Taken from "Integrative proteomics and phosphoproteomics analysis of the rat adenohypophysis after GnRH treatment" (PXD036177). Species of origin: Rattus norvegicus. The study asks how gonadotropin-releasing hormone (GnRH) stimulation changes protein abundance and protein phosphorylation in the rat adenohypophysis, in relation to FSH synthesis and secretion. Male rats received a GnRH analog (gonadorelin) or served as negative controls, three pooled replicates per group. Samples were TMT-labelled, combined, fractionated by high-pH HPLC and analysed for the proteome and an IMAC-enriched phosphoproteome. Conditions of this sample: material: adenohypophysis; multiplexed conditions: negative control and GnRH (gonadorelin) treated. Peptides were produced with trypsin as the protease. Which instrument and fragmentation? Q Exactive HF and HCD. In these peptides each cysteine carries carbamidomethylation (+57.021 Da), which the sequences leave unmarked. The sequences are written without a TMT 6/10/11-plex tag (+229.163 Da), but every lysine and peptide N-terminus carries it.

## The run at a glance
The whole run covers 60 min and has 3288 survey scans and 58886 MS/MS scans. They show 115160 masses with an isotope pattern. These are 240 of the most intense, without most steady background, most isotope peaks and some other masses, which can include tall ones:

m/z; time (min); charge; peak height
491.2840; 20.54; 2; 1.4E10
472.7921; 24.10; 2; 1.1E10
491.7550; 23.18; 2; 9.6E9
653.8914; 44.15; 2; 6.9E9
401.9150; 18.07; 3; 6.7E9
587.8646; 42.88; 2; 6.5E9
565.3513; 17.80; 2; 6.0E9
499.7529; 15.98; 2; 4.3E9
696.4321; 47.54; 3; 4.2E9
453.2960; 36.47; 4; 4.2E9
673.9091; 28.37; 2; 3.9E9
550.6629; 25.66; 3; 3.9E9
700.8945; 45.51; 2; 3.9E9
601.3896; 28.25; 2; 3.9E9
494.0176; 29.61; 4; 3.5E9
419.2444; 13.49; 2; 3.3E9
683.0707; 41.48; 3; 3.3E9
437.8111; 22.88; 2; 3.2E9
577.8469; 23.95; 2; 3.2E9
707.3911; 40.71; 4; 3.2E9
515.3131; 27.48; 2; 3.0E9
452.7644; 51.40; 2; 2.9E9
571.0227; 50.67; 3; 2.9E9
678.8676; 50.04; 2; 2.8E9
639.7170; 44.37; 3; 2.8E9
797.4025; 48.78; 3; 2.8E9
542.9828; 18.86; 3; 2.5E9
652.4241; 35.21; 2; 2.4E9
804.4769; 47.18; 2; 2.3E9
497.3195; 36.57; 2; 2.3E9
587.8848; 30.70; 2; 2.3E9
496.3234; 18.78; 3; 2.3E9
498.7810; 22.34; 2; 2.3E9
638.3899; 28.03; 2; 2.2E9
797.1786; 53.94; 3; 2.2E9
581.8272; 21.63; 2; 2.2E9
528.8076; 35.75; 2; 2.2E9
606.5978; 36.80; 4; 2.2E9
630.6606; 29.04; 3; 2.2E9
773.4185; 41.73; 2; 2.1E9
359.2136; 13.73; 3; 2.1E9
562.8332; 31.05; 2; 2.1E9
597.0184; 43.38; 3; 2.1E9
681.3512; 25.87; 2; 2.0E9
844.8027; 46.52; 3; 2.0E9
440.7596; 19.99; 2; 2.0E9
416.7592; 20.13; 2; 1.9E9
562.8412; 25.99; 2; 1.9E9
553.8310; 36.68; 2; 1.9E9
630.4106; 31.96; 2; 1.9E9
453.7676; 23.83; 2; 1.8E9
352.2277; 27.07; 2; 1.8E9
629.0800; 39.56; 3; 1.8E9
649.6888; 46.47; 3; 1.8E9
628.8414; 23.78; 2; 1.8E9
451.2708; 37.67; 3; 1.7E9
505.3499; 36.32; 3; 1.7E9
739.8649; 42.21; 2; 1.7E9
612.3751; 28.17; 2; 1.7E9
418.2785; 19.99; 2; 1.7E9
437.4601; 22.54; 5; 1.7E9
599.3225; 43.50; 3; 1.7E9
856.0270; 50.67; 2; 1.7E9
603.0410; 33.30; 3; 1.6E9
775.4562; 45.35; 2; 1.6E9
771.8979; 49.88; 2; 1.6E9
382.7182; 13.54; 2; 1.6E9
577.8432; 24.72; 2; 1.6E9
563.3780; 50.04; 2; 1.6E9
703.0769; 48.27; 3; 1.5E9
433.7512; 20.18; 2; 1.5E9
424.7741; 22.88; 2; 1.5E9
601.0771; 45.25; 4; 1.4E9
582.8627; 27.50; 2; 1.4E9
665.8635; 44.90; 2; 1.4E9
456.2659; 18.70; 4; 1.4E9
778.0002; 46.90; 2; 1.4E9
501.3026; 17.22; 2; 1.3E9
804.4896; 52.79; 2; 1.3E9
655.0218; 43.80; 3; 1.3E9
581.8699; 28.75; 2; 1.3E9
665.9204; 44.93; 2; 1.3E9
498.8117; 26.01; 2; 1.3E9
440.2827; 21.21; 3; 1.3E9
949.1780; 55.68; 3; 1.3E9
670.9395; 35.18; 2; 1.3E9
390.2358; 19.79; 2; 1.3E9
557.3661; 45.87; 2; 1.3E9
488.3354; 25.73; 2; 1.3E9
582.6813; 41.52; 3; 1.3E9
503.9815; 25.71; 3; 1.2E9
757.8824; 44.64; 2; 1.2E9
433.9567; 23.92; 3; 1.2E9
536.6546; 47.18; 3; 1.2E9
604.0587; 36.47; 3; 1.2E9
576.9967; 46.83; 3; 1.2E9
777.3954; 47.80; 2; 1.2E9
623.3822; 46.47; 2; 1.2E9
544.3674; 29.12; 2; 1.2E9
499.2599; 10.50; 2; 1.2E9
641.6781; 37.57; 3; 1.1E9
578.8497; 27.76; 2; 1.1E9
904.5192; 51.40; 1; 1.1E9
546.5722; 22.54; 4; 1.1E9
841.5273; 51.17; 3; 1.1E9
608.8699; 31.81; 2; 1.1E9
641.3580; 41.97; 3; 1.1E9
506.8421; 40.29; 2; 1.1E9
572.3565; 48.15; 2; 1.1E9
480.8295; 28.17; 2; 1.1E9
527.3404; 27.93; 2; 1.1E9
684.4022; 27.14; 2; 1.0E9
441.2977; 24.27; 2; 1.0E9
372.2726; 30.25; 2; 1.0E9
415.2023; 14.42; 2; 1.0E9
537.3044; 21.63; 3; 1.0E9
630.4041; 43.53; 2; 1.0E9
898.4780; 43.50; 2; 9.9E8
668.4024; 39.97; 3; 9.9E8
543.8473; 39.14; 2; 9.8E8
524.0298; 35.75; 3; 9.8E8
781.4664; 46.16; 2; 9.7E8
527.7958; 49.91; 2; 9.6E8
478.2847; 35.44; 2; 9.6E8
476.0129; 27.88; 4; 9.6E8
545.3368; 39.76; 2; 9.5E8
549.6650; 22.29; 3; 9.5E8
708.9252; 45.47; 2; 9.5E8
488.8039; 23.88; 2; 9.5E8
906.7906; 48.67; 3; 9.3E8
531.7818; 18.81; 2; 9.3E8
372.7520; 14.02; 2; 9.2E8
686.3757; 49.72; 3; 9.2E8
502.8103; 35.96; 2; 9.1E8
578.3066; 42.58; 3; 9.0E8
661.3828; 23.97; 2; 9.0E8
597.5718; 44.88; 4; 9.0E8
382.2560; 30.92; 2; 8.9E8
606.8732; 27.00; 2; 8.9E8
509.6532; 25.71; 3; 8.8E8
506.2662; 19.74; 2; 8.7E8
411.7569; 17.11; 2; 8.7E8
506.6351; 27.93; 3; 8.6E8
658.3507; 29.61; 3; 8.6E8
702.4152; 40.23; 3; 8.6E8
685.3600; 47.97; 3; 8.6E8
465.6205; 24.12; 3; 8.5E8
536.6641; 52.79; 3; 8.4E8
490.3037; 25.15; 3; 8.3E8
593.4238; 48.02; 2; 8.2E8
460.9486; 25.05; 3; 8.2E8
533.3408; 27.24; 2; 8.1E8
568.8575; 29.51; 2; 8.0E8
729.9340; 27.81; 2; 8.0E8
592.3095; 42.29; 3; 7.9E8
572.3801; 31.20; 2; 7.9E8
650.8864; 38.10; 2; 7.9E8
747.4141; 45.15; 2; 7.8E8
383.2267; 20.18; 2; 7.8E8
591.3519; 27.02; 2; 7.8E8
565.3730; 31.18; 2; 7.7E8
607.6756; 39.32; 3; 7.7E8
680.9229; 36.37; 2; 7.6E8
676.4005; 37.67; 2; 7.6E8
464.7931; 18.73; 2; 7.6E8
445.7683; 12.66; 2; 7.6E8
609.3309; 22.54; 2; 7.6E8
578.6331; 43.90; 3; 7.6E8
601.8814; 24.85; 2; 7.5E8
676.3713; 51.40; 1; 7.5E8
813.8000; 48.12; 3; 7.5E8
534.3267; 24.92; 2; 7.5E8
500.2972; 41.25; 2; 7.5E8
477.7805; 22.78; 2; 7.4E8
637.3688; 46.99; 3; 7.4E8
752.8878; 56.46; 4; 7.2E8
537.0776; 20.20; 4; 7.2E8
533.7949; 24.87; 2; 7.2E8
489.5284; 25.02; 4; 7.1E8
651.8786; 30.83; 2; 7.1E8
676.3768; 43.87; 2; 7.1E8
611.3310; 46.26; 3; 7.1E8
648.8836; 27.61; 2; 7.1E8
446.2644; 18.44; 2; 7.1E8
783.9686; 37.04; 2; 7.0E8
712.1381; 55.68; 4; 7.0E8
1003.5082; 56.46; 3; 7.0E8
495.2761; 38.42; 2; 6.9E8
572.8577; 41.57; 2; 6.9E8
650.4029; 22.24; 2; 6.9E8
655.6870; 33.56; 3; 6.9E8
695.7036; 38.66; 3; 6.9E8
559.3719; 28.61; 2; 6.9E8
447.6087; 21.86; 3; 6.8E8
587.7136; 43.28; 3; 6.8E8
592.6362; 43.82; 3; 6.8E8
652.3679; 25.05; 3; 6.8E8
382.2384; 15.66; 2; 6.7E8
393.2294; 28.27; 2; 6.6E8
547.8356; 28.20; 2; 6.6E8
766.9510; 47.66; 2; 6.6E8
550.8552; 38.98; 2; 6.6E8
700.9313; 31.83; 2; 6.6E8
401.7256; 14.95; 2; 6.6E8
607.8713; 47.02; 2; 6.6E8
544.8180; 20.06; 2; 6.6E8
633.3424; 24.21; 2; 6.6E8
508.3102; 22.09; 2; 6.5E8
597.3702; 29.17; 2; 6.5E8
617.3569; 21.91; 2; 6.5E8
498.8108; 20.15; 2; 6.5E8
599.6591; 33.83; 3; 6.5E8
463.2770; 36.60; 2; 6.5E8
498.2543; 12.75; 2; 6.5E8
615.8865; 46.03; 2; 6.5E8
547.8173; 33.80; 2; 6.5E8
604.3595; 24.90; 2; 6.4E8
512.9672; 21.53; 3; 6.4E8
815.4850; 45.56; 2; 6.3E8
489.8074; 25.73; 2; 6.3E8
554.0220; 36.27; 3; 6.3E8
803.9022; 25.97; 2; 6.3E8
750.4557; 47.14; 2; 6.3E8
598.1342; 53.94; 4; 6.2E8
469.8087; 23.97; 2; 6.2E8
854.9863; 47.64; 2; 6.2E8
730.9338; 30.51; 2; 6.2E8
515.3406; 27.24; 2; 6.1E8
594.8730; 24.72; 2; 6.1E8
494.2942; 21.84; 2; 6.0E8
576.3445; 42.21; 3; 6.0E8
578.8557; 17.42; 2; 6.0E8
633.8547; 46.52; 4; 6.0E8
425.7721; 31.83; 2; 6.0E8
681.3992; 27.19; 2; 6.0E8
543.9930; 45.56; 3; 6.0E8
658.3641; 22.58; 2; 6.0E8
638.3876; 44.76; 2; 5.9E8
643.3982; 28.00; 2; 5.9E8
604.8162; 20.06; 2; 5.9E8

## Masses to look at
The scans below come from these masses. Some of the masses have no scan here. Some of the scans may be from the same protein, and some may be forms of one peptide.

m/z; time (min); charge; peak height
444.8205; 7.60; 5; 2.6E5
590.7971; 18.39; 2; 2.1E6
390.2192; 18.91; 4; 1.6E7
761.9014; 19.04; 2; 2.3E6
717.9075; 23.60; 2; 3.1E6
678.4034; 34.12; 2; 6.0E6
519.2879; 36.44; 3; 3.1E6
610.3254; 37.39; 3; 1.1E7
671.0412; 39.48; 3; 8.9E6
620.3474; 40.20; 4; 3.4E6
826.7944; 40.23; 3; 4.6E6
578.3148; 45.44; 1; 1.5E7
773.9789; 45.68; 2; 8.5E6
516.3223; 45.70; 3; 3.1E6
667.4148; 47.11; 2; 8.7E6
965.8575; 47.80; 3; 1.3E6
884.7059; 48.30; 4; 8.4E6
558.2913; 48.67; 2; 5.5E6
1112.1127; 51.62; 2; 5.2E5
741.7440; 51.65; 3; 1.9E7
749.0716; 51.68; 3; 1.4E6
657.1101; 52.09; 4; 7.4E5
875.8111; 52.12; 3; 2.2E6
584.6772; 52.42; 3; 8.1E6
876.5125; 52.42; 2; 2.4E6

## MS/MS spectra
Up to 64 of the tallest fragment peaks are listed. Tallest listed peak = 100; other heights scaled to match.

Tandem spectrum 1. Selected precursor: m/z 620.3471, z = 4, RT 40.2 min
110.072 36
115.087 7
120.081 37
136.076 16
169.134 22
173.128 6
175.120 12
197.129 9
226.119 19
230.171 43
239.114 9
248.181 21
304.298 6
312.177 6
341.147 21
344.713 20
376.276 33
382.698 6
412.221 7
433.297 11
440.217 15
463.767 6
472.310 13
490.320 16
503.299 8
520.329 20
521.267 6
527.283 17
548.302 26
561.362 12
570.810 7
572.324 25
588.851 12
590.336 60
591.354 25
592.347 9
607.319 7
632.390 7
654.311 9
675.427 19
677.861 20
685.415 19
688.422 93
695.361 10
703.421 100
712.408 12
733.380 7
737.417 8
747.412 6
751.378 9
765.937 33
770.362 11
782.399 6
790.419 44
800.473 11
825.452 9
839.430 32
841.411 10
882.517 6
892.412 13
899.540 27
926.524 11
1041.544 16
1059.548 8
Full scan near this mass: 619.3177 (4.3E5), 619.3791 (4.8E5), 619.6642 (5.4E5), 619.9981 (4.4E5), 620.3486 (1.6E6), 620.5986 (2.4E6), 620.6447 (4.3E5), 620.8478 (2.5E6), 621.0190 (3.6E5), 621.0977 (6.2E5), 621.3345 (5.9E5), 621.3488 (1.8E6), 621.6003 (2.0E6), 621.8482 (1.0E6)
Proposed peptides:
#1 SVSSIPVPQDVVDTHPASGK, probability 99%
Ions assigned: 376.276: y1 +K | 433.297: y2 +G | 520.329: y3 +S | 688.422: y5 +PA | 344.713: y5++ | 926.524: y7 +TH | 463.767: y7++ | 1041.544: y8 +D | 570.810: y9++ +V | 677.861: y11++ +DV | 790.419: y13++ +PQ | 527.283: y13+++ | 503.299: b3 +SVS | 590.336: b4 +S | 703.421: b5 +I | 800.473: b6 +P | 899.540: b7 +V | 733.380: y12-NH3++ | 572.324: b4-H2O | 685.415: b5-H2O | 675.427: a5 | 169.134: int. PV-CO | 197.129: int. PV | 226.119: int. PQ | 239.114: int. TH | 341.147: int. PQD | 440.217: int. VPQD | 654.311: int. PQDVVD | 110.072: immonium H | 230.171: tag ion

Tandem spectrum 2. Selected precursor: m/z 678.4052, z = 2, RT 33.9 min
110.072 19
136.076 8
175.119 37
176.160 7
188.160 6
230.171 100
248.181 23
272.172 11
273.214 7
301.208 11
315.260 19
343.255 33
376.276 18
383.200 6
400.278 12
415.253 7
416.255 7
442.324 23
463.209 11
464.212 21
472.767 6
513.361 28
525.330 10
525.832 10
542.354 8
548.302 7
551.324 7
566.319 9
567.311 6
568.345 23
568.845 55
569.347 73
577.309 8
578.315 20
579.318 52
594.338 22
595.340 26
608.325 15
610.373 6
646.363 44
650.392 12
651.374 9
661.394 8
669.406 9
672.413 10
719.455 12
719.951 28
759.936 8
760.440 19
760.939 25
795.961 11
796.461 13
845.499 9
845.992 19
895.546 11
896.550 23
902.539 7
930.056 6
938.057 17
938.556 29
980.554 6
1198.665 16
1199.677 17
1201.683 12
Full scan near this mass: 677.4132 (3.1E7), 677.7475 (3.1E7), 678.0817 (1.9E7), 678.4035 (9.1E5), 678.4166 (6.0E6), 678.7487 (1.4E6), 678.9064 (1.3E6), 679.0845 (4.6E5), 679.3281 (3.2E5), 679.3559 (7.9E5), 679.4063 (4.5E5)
Proposed peptides:
#1 ASTSGLSFK, probability 90%
Ions assigned: 376.276: y1 +K | 610.373: y3 +SF | 301.208: b1 +A | 273.214: a1 | 669.406: prec-H2O++ | 230.171: tag ion

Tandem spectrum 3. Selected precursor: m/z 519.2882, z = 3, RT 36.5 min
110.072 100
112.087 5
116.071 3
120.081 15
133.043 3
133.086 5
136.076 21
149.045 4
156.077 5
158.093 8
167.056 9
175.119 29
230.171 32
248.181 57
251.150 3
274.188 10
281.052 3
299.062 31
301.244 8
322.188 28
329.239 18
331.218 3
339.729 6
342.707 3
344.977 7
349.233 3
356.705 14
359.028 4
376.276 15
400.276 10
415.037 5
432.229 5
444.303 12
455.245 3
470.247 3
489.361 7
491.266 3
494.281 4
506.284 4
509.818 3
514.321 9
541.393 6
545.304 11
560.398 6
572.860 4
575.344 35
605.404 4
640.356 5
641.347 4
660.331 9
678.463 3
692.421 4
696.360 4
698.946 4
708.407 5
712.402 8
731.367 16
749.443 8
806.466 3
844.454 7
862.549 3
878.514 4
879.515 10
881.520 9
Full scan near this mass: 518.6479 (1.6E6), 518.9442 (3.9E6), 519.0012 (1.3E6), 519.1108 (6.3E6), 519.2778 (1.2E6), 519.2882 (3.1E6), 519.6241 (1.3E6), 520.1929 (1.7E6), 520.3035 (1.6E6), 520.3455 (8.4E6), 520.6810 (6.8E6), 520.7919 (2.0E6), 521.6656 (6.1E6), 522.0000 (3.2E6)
Proposed peptides:
#1 TLMHLADAAEVR, probability 99%
Ions assigned: 175.119: y1 +R | 274.188: y2 +V | 545.304: y5 +AAE | 660.331: y6 +D | 731.367: y7 +A | 844.454: y8 +L | 331.218: b1 +T | 444.303: b2 +L | 575.344: b3 +M | 712.402: b4 +H | 356.705: b4++ | 506.284: b7++ +LAD | 158.093: y1-NH3 | 878.514: b6-H2O | 322.188: int. HLA | 110.072: immonium H | 112.087: immonium R-NH3 | 230.171: tag ion

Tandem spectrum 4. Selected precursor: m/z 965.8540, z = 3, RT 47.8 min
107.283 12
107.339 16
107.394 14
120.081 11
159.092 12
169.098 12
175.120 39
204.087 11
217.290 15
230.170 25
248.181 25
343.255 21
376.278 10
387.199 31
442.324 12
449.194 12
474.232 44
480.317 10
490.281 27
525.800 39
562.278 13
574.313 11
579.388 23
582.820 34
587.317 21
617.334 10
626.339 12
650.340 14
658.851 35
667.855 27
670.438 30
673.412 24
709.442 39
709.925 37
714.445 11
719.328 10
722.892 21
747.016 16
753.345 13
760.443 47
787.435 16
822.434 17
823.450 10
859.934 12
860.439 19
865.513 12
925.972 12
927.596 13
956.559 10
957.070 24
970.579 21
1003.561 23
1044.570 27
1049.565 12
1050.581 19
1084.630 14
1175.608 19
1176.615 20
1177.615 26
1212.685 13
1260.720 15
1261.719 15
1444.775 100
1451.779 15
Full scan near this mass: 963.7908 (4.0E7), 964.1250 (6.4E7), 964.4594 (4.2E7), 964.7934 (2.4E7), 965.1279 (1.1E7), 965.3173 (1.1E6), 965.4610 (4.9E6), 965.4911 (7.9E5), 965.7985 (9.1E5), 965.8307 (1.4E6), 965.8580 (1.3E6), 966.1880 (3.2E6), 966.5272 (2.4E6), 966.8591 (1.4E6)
Proposed peptides:
#1 HLVTGQNANSTVPAVQNLLFLCGGR, probability 98%
Ions assigned: 175.120: y1 +R | 449.194: y4 +CGG | 562.278: y5 +L | 822.434: y7 +LF | 1049.565: y9 +NL | 1177.615: y10 +Q | 1444.775: y13 +PAV | 722.892: y13++ | 480.317: b2 +HL | 579.388: b3 +V | 865.513: b6 +TGQ | 490.281: b7++ +N | 1050.581: b8 +A | 525.800: b8++ | 582.820: b9++ +N | 626.339: b10++ +S | 1451.779: b12 +TV | 574.313: b9-NH3++ | 617.334: b10-H2O++ | 667.855: b11-H2O++ | 120.081: immonium F | 230.170: tag ion

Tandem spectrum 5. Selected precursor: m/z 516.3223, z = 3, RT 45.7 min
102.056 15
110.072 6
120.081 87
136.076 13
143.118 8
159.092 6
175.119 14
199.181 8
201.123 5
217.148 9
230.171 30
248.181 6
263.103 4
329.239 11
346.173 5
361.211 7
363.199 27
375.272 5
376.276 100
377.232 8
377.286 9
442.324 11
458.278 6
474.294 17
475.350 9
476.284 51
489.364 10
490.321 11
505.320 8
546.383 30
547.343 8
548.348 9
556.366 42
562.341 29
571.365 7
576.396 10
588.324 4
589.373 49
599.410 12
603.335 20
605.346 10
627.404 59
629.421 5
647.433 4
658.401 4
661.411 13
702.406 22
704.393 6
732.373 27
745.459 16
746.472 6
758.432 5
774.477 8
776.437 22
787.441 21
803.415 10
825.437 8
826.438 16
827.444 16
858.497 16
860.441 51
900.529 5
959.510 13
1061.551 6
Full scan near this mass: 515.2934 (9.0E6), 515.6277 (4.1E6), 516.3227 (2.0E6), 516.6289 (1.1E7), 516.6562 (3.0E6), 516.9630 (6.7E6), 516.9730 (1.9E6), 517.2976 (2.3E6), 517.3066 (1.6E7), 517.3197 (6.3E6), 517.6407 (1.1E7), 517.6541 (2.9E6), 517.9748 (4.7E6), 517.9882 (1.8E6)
Proposed peptides:
#1 LEVSELATVK, probability 99%
Ions assigned: 376.276: y1 +K | 475.350: y2 +V | 576.396: y3 +T | 647.433: y4 +A | 571.365: b3 +LEV | 658.401: b4 +S | 787.441: b5 +E | 900.529: b6 +L | 629.421: y4-H2O | 102.056: immonium E | 230.171: tag ion
Probably mixed in: VINAFDDGLK [z=3] - 442.324: b2 | 489.364: y2 | 546.383: y3 | 556.366: b3 | 627.404: b4 | 661.411: y4 | 774.477: b5 | 776.437: y5 | 1061.551: b8

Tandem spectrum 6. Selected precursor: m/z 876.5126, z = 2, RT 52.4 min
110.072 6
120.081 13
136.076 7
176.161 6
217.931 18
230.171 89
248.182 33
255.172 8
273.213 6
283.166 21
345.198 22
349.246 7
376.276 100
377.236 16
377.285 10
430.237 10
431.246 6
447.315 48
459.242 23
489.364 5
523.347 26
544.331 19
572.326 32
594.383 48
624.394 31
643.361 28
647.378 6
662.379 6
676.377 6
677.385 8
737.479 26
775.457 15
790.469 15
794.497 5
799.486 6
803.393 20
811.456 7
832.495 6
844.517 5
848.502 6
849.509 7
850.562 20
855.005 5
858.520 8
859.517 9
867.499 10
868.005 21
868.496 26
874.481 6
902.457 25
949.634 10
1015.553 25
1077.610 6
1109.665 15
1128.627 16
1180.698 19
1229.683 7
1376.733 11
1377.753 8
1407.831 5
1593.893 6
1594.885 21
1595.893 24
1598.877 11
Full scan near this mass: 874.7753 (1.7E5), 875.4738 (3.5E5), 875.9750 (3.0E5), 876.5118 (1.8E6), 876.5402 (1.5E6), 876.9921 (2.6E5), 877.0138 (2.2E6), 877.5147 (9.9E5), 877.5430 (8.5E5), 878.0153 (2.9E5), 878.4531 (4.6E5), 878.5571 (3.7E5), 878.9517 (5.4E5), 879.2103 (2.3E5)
Proposed peptides:
#1 DNIACVILTFK, probability 99%
Ions assigned: 376.276: y1 +K | 523.347: y2 +F | 624.394: y3 +T | 737.479: y4 +L | 850.562: y5 +I | 949.634: y6 +V | 1109.665: y7 +C | 1180.698: y8 +A | 1407.831: y10 +NI | 345.198: b1 +D | 459.242: b2 +N | 572.326: b3 +I | 643.361: b4 +A | 803.393: b5 +C | 902.457: b6 +V | 1015.553: b7 +I | 1128.627: b8 +L | 1229.683: b9 +T | 1376.733: b10 +F | 431.246: a2 | 544.331: a3 | 867.499: prec-H2O++ | 868.005: prec-NH3++ | 120.081: immonium F | 230.171: tag ion

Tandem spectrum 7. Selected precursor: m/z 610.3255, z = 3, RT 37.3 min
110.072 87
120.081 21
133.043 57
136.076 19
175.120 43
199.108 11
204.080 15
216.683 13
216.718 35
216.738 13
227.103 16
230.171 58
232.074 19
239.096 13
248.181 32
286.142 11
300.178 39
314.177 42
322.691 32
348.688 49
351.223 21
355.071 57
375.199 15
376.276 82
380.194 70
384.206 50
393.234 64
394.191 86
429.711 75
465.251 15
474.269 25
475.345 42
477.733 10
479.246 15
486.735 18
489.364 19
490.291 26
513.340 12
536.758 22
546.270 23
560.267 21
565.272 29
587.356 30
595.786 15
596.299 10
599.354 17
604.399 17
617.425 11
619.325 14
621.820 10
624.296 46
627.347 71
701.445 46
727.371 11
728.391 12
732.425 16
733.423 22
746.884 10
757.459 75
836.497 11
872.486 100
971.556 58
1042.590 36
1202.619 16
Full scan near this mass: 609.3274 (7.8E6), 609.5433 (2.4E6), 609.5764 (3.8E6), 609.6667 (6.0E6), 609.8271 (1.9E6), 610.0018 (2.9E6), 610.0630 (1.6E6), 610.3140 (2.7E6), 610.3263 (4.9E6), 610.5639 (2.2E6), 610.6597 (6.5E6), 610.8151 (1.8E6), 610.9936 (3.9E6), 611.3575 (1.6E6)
Proposed peptides:
#1 YPHCAVN[Deamidated]GLLVAER, probability 99%
Ions assigned: 175.120: y1 +R | 375.199: y3 +AE | 474.269: y4 +V | 587.356: y5 +L | 757.459: y7 +GL | 872.486: y8 +N[Deamidated] | 971.556: y9 +V | 1042.590: y10 +A | 1202.619: y11 +C | 393.234: b1 +Y | 490.291: b2 +P | 627.347: b3 +H | 314.177: b3++ | 394.191: b4++ +C | 429.711: b5++ +A | 479.246: b6++ +V | 536.758: b7++ +N[Deamidated] | 565.272: b8++ +G | 599.354: a3 | 204.080: int. CA-CO | 232.074: int. CA | 286.142: int. AVN[Deamidated] | 110.072: immonium H | 133.043: immonium C(cam) | 136.076: immonium Y | 230.171: tag ion

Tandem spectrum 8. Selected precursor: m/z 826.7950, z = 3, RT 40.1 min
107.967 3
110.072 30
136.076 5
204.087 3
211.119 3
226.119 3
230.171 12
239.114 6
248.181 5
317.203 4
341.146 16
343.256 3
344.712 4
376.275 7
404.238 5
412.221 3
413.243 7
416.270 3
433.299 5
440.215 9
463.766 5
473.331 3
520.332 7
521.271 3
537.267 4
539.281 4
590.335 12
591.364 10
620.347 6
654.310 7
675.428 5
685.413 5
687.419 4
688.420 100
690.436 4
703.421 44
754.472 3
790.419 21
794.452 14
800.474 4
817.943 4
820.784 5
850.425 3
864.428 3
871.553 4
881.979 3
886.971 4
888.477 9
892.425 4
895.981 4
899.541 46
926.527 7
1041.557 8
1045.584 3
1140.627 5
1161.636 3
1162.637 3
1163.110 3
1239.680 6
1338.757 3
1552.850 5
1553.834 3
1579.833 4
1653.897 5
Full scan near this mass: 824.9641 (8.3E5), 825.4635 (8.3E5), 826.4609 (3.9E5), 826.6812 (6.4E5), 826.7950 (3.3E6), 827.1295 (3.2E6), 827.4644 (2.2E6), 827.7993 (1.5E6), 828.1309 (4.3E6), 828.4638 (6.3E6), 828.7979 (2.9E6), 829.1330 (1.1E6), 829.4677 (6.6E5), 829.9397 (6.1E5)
The same neutral mass as scan 1, in a different charge state and at about the same time. Recurring here: scan 1's y2, y3, y5, y5++, y7, y7++, y8 and y13++.
Proposed peptides:
#1 SVSSIPVPQDVVDTHPASGK, probability 99%
Ions assigned: 376.275: y1 +K | 433.299: y2 +G | 520.332: y3 +S | 591.364: y4 +A | 688.420: y5 +P | 344.712: y5++ | 413.243: y6++ +H | 926.527: y7 +T | 463.766: y7++ | 1041.557: y8 +D | 1140.627: y9 +V | 620.347: y10++ +V | 1579.833: y13 +PQD | 790.419: y13++ | 888.477: y15++ +PV | 317.203: b1 +S | 416.270: b2 +V | 590.335: b4 +SS | 703.421: b5 +I | 800.474: b6 +P | 899.541: b7 +V | 1239.680: b10 +PQD | 1338.757: b11 +V | 1552.850: b13 +VD | 1653.897: b14 +T | 895.981: b15++ +H | 404.238: y6-H2O++ | 685.413: b5-H2O | 886.971: b15-H2O++ | 675.428: a5 | 820.784: prec-H2O+++ | 211.119: int. TH-CO | 226.119: int. PQ | 239.114: int. TH | 341.146: int. PQD | 440.215: int. VPQD | 537.267: int. PVPQD | 539.281: int. PQDVV | 654.310: int. PQDVVD | 110.072: immonium H | 230.171: tag ion

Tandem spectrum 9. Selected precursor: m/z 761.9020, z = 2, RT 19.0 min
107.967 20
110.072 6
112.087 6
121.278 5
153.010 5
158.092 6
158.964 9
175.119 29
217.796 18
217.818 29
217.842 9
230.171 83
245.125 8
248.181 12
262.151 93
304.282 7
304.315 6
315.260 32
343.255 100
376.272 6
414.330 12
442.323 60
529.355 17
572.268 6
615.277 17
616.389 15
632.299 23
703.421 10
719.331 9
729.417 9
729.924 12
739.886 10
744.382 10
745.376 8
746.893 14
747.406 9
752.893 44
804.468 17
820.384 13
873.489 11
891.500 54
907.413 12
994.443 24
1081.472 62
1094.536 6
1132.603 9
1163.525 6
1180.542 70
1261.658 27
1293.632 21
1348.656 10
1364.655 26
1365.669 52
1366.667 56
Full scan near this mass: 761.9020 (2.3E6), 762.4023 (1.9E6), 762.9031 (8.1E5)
Proposed peptides:
#1 LVSSSTSPGSESR, probability 99%
Ions assigned: 175.119: y1 +R | 262.151: y2 +S | 632.299: y6 | 719.331: y7 +S | 820.384: y8 +T | 907.413: y9 +S | 994.443: y10 +S | 1081.472: y11 +S | 1180.542: y12 +V | 343.255: b1 +L | 442.323: b2 +V | 529.355: b3 +S | 616.389: b4 +S | 703.421: b5 +S | 804.468: b6 +T | 891.500: b7 +S | 1132.603: b10 +PGS | 1261.658: b11 +E | 158.092: y1-NH3 | 245.125: y2-NH3 | 615.277: y6-NH3 | 1163.525: y12-NH3 | 873.489: b7-H2O | 315.260: a1 | 414.330: a2 | 752.893: prec-H2O++ | 112.087: immonium R-NH3 | 230.171: tag ion

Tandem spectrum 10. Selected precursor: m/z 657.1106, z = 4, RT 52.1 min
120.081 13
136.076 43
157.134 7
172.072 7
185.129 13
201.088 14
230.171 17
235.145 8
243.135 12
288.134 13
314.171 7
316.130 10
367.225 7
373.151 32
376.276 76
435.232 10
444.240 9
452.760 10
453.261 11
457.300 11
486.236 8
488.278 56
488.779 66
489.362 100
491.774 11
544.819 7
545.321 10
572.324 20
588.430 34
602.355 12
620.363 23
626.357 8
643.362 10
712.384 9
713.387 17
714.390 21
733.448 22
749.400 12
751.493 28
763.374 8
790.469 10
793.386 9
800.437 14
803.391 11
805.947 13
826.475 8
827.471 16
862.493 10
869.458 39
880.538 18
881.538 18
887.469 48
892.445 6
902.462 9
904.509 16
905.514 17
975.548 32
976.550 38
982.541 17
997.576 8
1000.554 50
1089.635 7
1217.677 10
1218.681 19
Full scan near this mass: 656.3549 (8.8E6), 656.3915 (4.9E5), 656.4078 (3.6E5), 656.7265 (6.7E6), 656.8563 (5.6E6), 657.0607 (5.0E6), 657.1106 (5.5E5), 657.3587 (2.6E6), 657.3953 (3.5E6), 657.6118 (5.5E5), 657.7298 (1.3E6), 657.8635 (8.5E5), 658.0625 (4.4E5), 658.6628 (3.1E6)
Against scan 6, this peptide measures about 873.40 Da heavier. The peaks in common include scan 6's b3, b4, b5 and b6.
Proposed peptides:
#1 DNIACVILTFKEPFGTEGR, probability 90%
Ions assigned: 763.374: y7 | 749.400: y11++ | 805.947: y12++ +L | 572.324: b3 +DNI | 643.362: b4 +A | 803.391: b5 +C | 902.462: b6 +V | 120.081: immonium F | 230.171: tag ion
Probably mixed in: QVYIGNALEYVLK [z=3] - 376.276: y1 | 457.300: b2 | 489.362: y2 | 588.430: y3 | 620.363: b3 | 733.448: b4 | 751.493: y4 | 790.469: b5 | 880.538: y5 | 904.509: b6 | 975.548: b7 | 1217.677: b9

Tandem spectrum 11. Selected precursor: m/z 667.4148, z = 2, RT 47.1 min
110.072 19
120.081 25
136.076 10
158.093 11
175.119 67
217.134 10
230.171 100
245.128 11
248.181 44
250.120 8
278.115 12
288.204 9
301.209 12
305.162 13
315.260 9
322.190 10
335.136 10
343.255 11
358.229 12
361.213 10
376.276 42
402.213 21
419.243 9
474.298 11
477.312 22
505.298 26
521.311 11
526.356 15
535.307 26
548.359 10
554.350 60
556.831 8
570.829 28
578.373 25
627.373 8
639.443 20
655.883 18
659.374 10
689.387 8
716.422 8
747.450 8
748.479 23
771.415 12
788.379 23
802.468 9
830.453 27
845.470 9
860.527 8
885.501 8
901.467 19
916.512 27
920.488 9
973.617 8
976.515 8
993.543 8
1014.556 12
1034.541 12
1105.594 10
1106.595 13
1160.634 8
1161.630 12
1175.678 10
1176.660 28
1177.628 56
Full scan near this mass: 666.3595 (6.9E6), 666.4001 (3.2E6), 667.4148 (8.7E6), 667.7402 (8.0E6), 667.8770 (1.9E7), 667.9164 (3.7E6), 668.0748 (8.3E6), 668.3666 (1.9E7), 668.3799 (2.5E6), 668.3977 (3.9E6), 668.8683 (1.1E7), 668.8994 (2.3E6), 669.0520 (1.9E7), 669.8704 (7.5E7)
Proposed peptides:
#1 MLLEEIK, probability 90%
Ions assigned: 376.276: y1 +K | 747.450: y4 +EEI | 860.527: y5 +L | 973.617: y6 +L | 361.213: b1 +M | 474.298: b2 +L | 716.422: b4 +LE | 845.470: b5 +E | 230.171: tag ion

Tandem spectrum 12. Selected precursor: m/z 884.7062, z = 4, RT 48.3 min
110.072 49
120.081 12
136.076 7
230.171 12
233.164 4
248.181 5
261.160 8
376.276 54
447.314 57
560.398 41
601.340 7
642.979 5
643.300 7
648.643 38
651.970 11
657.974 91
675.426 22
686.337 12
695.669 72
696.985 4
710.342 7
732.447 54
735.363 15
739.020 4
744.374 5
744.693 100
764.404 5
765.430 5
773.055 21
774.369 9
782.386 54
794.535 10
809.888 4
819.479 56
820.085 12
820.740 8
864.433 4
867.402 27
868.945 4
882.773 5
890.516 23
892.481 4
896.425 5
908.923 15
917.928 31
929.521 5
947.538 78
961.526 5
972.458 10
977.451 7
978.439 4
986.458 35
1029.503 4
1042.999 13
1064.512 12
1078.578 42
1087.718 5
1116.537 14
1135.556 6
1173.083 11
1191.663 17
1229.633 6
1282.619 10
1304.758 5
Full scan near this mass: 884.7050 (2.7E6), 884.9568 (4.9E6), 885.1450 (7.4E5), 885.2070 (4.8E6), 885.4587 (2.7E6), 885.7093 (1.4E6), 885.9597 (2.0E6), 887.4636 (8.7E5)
Proposed peptides:
#1 EELYQGDAFHQADTHIFIIMGASGDLAK, probability 99%
Ions assigned: 376.276: y1 +K | 447.314: y2 +A | 560.398: y3 +L | 675.426: y4 +D | 732.447: y5 +G | 819.479: y6 +S | 890.516: y7 +A | 947.538: y8 +G | 1078.578: y9 +M | 1191.663: y10 +I | 1304.758: y11 +I | 601.340: b3 +EEL | 764.404: b4 +Y | 1064.512: b7 +QGD | 1135.556: b8 +A | 1282.619: b9 +F | 710.342: b10++ +H | 774.369: b11++ +Q | 809.888: b12++ +A | 867.402: b13++ +D | 917.928: b14++ +T | 986.458: b15++ +H | 657.974: b15+++ | 1042.999: b16++ +I | 695.669: b16+++ | 1116.537: b17++ +F | 744.693: b17+++ | 1173.083: b18++ +I | 782.386: b18+++ | 820.085: b19+++ +I | 882.773: b21+++ +MG | 929.521: y8-H2O | 908.923: b14-H2O++ | 977.451: b15-H2O++ | 233.164: int. IF-CO | 261.160: int. IF | 110.072: immonium H | 120.081: immonium F | 136.076: immonium Y | 230.171: tag ion

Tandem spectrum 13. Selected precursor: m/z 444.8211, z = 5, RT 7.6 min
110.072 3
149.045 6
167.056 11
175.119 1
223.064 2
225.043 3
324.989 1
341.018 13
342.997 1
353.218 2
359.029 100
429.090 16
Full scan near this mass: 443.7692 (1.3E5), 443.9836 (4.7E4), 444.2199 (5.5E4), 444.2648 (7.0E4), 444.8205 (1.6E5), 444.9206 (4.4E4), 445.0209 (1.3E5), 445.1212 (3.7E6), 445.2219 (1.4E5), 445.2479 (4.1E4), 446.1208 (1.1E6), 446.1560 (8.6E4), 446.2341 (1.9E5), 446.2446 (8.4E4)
Proposed peptides:
#1 HLNSHM[Oxidation]NALHQGM[Oxidation]QANR, probability 60%
Ions assigned: 175.119: y1 +R | 110.072: immonium H

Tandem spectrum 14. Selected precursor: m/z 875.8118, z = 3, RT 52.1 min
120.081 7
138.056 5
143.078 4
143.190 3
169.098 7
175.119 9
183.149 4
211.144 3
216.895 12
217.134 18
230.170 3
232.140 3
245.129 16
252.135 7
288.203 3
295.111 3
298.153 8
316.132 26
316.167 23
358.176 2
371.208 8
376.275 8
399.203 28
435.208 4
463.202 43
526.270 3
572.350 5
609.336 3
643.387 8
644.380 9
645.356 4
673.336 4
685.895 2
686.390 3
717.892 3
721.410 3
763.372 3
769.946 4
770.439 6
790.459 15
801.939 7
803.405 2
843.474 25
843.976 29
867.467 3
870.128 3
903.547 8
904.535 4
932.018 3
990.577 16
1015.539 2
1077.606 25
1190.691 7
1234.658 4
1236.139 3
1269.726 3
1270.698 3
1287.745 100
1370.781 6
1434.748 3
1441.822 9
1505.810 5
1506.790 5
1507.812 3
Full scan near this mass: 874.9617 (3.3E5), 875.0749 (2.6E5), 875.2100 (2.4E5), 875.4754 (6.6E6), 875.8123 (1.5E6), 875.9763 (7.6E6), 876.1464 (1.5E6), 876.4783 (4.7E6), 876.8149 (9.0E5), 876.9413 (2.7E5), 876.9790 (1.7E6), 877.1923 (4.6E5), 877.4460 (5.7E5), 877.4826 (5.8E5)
Proposed peptides:
#1 DNIACVILTFKEPFGTEGR, probability 90%
Ions assigned: 175.119: y1 +R | 232.140: y2 +G | 763.372: y7 | 803.405: b5 | 1015.539: b7 +VI | 932.018: b12++ | 870.128: prec-NH3+++ | 120.081: immonium F | 230.170: tag ion

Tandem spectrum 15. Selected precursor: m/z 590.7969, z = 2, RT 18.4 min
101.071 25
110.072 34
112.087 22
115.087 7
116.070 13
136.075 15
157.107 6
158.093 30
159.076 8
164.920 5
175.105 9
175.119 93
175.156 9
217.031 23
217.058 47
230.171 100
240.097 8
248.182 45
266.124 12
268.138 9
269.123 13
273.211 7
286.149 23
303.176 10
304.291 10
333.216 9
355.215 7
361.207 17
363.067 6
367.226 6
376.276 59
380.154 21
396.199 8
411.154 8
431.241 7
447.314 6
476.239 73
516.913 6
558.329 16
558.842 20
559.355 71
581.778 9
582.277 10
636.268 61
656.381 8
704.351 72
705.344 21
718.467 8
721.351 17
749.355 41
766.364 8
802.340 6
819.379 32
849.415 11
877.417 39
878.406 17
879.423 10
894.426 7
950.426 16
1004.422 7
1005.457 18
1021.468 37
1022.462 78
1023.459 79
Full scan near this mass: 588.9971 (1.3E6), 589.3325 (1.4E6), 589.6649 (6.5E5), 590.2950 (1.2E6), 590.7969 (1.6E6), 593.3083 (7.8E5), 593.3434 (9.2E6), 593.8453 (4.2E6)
Proposed peptides:
#1 MDCIQQR with an M+1 precursor, probability 98%
Ions assigned: 175.119: y1 +R | 303.176: y2 +Q | 431.241: y3 +Q | 704.351: y5 +CI | 819.379: y6 +D | 361.207: b1 +M | 476.239: b2 +D | 636.268: b3 +C | 749.355: b4 +I | 877.417: b5 +Q | 1005.457: b6 +Q | 157.107: y1-H2O | 158.093: y1-NH3 | 286.149: y2-NH3 | 802.340: y6-NH3 | 333.216: a1 | 849.415: a5 | 581.778: prec-NH3++ | 101.071: immonium Q | 112.087: immonium R-NH3 | 230.171: tag ion | 582.277: prec-NH3++ iso1

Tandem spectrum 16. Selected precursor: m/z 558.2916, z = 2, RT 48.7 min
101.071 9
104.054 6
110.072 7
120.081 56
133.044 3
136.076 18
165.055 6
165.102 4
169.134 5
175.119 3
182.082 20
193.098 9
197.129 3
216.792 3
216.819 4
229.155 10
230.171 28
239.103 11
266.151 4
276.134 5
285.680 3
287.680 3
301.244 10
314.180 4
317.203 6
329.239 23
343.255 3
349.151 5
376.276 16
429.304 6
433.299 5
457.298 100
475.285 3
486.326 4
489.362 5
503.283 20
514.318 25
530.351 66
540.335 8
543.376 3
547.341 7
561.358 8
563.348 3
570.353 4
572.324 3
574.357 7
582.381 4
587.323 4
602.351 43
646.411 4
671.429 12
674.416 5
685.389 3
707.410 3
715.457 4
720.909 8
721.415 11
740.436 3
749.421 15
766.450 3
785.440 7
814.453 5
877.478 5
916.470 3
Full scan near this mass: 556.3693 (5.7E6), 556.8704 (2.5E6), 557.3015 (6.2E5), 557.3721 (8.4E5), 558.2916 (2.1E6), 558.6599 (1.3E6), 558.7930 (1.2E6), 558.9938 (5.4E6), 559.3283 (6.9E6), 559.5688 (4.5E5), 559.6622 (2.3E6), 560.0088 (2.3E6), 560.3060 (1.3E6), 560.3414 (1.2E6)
Proposed peptides:
#1 SWVFQGY, probability 98%
Ions assigned: 182.082: y1 +Y | 239.103: y2 +G | 317.203: b1 +S | 503.283: b2 +W | 602.351: b3 +V | 749.421: b4 +F | 877.478: b5 +Q | 349.151: y3-H2O | 475.285: a2 | 574.357: a3 | 101.071: immonium Q | 120.081: immonium F | 136.076: immonium Y | 230.171: tag ion

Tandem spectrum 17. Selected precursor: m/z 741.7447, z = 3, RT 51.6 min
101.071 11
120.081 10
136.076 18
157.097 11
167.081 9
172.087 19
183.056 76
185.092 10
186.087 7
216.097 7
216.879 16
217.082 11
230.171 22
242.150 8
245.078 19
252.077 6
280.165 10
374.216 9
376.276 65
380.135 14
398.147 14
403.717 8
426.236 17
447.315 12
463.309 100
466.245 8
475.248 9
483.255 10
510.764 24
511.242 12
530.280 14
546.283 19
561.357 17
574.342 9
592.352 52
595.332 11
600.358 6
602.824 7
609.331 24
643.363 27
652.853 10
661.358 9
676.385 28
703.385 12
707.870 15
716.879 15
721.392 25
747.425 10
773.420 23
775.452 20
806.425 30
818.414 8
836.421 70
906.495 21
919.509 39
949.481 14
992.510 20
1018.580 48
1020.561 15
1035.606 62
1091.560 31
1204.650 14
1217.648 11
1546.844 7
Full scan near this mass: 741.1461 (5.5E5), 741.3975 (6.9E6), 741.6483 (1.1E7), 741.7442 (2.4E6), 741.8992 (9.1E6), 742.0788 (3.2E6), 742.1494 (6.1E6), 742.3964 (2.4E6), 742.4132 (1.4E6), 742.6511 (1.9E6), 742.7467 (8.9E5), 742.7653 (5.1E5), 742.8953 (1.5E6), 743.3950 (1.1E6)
Proposed peptides:
#1 IAEGFSDAALIMVDNAK, probability 99%
Ions assigned: 376.276: y1 +K | 447.315: y2 +A | 561.357: y3 +N | 676.385: y4 +D | 775.452: y5 +V | 906.495: y6 +M | 600.358: b4 | 747.425: b5 +F | 949.481: b7 +SD | 1091.560: b9 +AA | 1204.650: b10 +L | 120.081: immonium F | 230.171: tag ion

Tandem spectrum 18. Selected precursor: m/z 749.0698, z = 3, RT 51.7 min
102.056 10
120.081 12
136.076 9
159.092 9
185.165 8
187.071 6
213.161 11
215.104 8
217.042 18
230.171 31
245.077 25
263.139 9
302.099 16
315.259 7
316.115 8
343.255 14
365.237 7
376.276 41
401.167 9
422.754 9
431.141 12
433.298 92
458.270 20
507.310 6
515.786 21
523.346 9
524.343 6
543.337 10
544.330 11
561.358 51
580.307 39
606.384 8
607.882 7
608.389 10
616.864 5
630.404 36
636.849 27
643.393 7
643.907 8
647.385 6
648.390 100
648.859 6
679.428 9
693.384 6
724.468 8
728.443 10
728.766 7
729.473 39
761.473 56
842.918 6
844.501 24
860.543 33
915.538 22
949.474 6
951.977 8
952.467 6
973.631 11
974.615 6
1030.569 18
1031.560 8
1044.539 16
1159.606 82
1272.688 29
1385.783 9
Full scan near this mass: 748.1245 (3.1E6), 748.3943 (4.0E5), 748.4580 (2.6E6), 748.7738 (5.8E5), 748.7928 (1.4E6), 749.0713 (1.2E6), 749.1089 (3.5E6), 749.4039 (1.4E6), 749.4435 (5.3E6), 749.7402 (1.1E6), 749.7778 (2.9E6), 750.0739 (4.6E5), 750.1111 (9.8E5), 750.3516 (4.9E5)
Proposed peptides: no peptide assigned

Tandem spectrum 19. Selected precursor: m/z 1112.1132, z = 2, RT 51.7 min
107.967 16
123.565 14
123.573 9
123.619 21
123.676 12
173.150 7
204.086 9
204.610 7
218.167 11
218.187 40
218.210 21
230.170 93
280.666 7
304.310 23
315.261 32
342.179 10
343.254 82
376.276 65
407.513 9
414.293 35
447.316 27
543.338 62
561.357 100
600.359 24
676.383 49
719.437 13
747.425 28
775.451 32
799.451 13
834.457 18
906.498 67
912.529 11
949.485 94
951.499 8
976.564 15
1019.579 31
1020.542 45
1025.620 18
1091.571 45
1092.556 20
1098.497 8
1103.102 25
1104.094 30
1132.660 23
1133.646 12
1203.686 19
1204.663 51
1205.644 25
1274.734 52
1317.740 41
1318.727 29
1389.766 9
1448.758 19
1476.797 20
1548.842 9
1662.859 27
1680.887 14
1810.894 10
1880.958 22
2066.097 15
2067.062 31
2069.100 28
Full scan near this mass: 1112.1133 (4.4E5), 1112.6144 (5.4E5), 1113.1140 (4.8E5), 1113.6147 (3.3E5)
Same neutral mass as scan 17, in a different charge state and at about the same time. The peaks in common include scan 17's b7, b9, y1, y2, y3, y4, y5 and y6.
Proposed peptides:
#1 IAEGFSDAALIMVDNAK, probability 99%
Ions assigned: 376.276: y1 +K | 447.316: y2 +A | 561.357: y3 +N | 676.383: y4 +D | 775.451: y5 +V | 906.498: y6 +M | 1019.579: y7 +I | 1132.660: y8 +L | 1203.686: y9 +A | 1274.734: y10 +A | 1389.766: y11 +D | 1476.797: y12 +S | 1680.887: y14 +GF | 1880.958: y16 +AE | 343.254: b1 +I | 414.293: b2 +A | 543.338: b3 +E | 600.359: b4 +G | 747.425: b5 +F | 834.457: b6 +S | 949.485: b7 +D | 1091.571: b9 +AA | 1317.740: b11 +LI | 1448.758: b12 +M | 1662.859: b14 +VD | 315.261: a1 | 1103.102: prec-H2O++ | 230.170: tag ion

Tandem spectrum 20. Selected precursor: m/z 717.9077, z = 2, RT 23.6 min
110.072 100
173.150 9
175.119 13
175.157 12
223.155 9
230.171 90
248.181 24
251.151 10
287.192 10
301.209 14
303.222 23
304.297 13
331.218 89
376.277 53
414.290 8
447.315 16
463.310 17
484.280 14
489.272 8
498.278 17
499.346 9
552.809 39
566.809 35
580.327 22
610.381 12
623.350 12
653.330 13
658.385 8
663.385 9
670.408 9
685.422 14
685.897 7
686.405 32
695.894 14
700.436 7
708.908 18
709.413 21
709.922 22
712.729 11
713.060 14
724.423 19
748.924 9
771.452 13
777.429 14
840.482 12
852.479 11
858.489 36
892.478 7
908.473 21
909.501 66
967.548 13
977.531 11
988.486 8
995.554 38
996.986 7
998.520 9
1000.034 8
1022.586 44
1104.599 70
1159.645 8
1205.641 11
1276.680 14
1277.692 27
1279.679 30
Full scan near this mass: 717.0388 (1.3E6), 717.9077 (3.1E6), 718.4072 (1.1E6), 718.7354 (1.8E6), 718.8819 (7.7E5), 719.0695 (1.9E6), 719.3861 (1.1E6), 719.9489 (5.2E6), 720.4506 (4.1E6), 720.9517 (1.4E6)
Proposed peptides:
#1 TPVMNSEAK, probability 99%
Ions assigned: 376.277: y1 +K | 447.315: y2 +A | 663.385: y4 +SE | 777.429: y5 +N | 908.473: y6 +M | 1104.599: y8 +PV | 552.809: y8++ | 331.218: b1 +T | 658.385: b4 +PVM | 988.486: b7 +NSE | 303.222: a1 | 499.346: a3 | 708.908: prec-H2O++ | 230.171: tag ion | 709.413: prec-H2O++ iso1
Probably mixed in: AIQGATSHHLGQNFSK [z=3] - 414.290: b2 | 463.310: y2 | 610.381: y3 | 670.408: b5 | 724.423: y4 | 852.479: y5 | 858.489: b7 | 909.501: y6 | 995.554: b8 | 1022.586: y7 | 1159.645: y8

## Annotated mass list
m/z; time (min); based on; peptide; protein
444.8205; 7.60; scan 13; HLNSHM[Oxidation]NALHQGM[Oxidation]QANR (uncertain); G6pdx, if the peptide is right
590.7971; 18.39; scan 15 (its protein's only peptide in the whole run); MDCIQQR with an M+1 precursor; Setdb1 (rests on one peptide)
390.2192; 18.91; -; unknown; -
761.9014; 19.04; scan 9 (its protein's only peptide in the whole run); LVSSSTSPGSESR; Cspg4b (rests on one peptide)
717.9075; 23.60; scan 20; TPVMNSEAK; Wdr43
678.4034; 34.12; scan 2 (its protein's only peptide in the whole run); ASTSGLSFK; Setdb1 (rests on one peptide)
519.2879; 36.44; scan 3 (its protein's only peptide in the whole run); TLMHLADAAEVR; Lin54 (rests on one peptide)
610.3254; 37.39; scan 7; YPHCAVN[Deamidated]GLLVAER; Emc8
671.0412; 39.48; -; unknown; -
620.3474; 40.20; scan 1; SVSSIPVPQDVVDTHPASGK; Atg16l1
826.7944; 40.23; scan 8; SVSSIPVPQDVVDTHPASGK; Atg16l1
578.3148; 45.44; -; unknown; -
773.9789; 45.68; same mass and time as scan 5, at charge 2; LEVSELATVK; Atrx
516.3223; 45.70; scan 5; LEVSELATVK; Atrx
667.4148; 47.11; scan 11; MLLEEIK; Atrx
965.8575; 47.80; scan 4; HLVTGQNANSTVPAVQNLLFLCGGR; Gatd1
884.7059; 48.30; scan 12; EELYQGDAFHQADTHIFIIMGASGDLAK; G6pdx
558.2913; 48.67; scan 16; SWVFQGY; Gatd1
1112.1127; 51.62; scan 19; IAEGFSDAALIMVDNAK; Emc8
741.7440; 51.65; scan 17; IAEGFSDAALIMVDNAK; Emc8
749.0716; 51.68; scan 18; unknown; -
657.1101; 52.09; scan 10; DNIACVILTFKEPFGTEGR; G6pdx
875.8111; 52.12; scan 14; DNIACVILTFKEPFGTEGR; G6pdx
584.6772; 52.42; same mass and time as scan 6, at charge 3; DNIACVILTFK; G6pdx
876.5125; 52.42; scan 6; DNIACVILTFK; G6pdx

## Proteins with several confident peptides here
- Scans 2 and 15: 2 peptides of Histone-lysine N-methyltransferase SETDB1 (Setdb1, D4A081). These scans cover residues 71-77 and 1056-1064 of its 1322 residues.
- Scans 4 and 16: 2 peptides of Glutamine amidotransferase-like class 1 domain-containing protein 1 (Gatd1, M0R4Z8). These scans cover residues 204-210 and 259-283 of its 284 residues.
- Scans 5 and 11: 2 peptides of Transcriptional regulator ATRX (Atrx, A0A8I6GFB1). These scans cover residues 1259-1265 and 1629-1638 of its 2471 residues.
- Scans 6, 10, 12 and 14: 3 peptides of Glucose-6-phosphate 1-dehydrogenase (G6pdx, P05370). These scans cover residues 18-45 and 228-246 of its 515 residues. Scan 13 may belong here too.
- Scans 7, 17 and 19: 2 peptides of ER membrane protein complex subunit 8 (Emc8, Q5FVL2). These scans cover residues 21-34 and 112-128 of its 207 residues.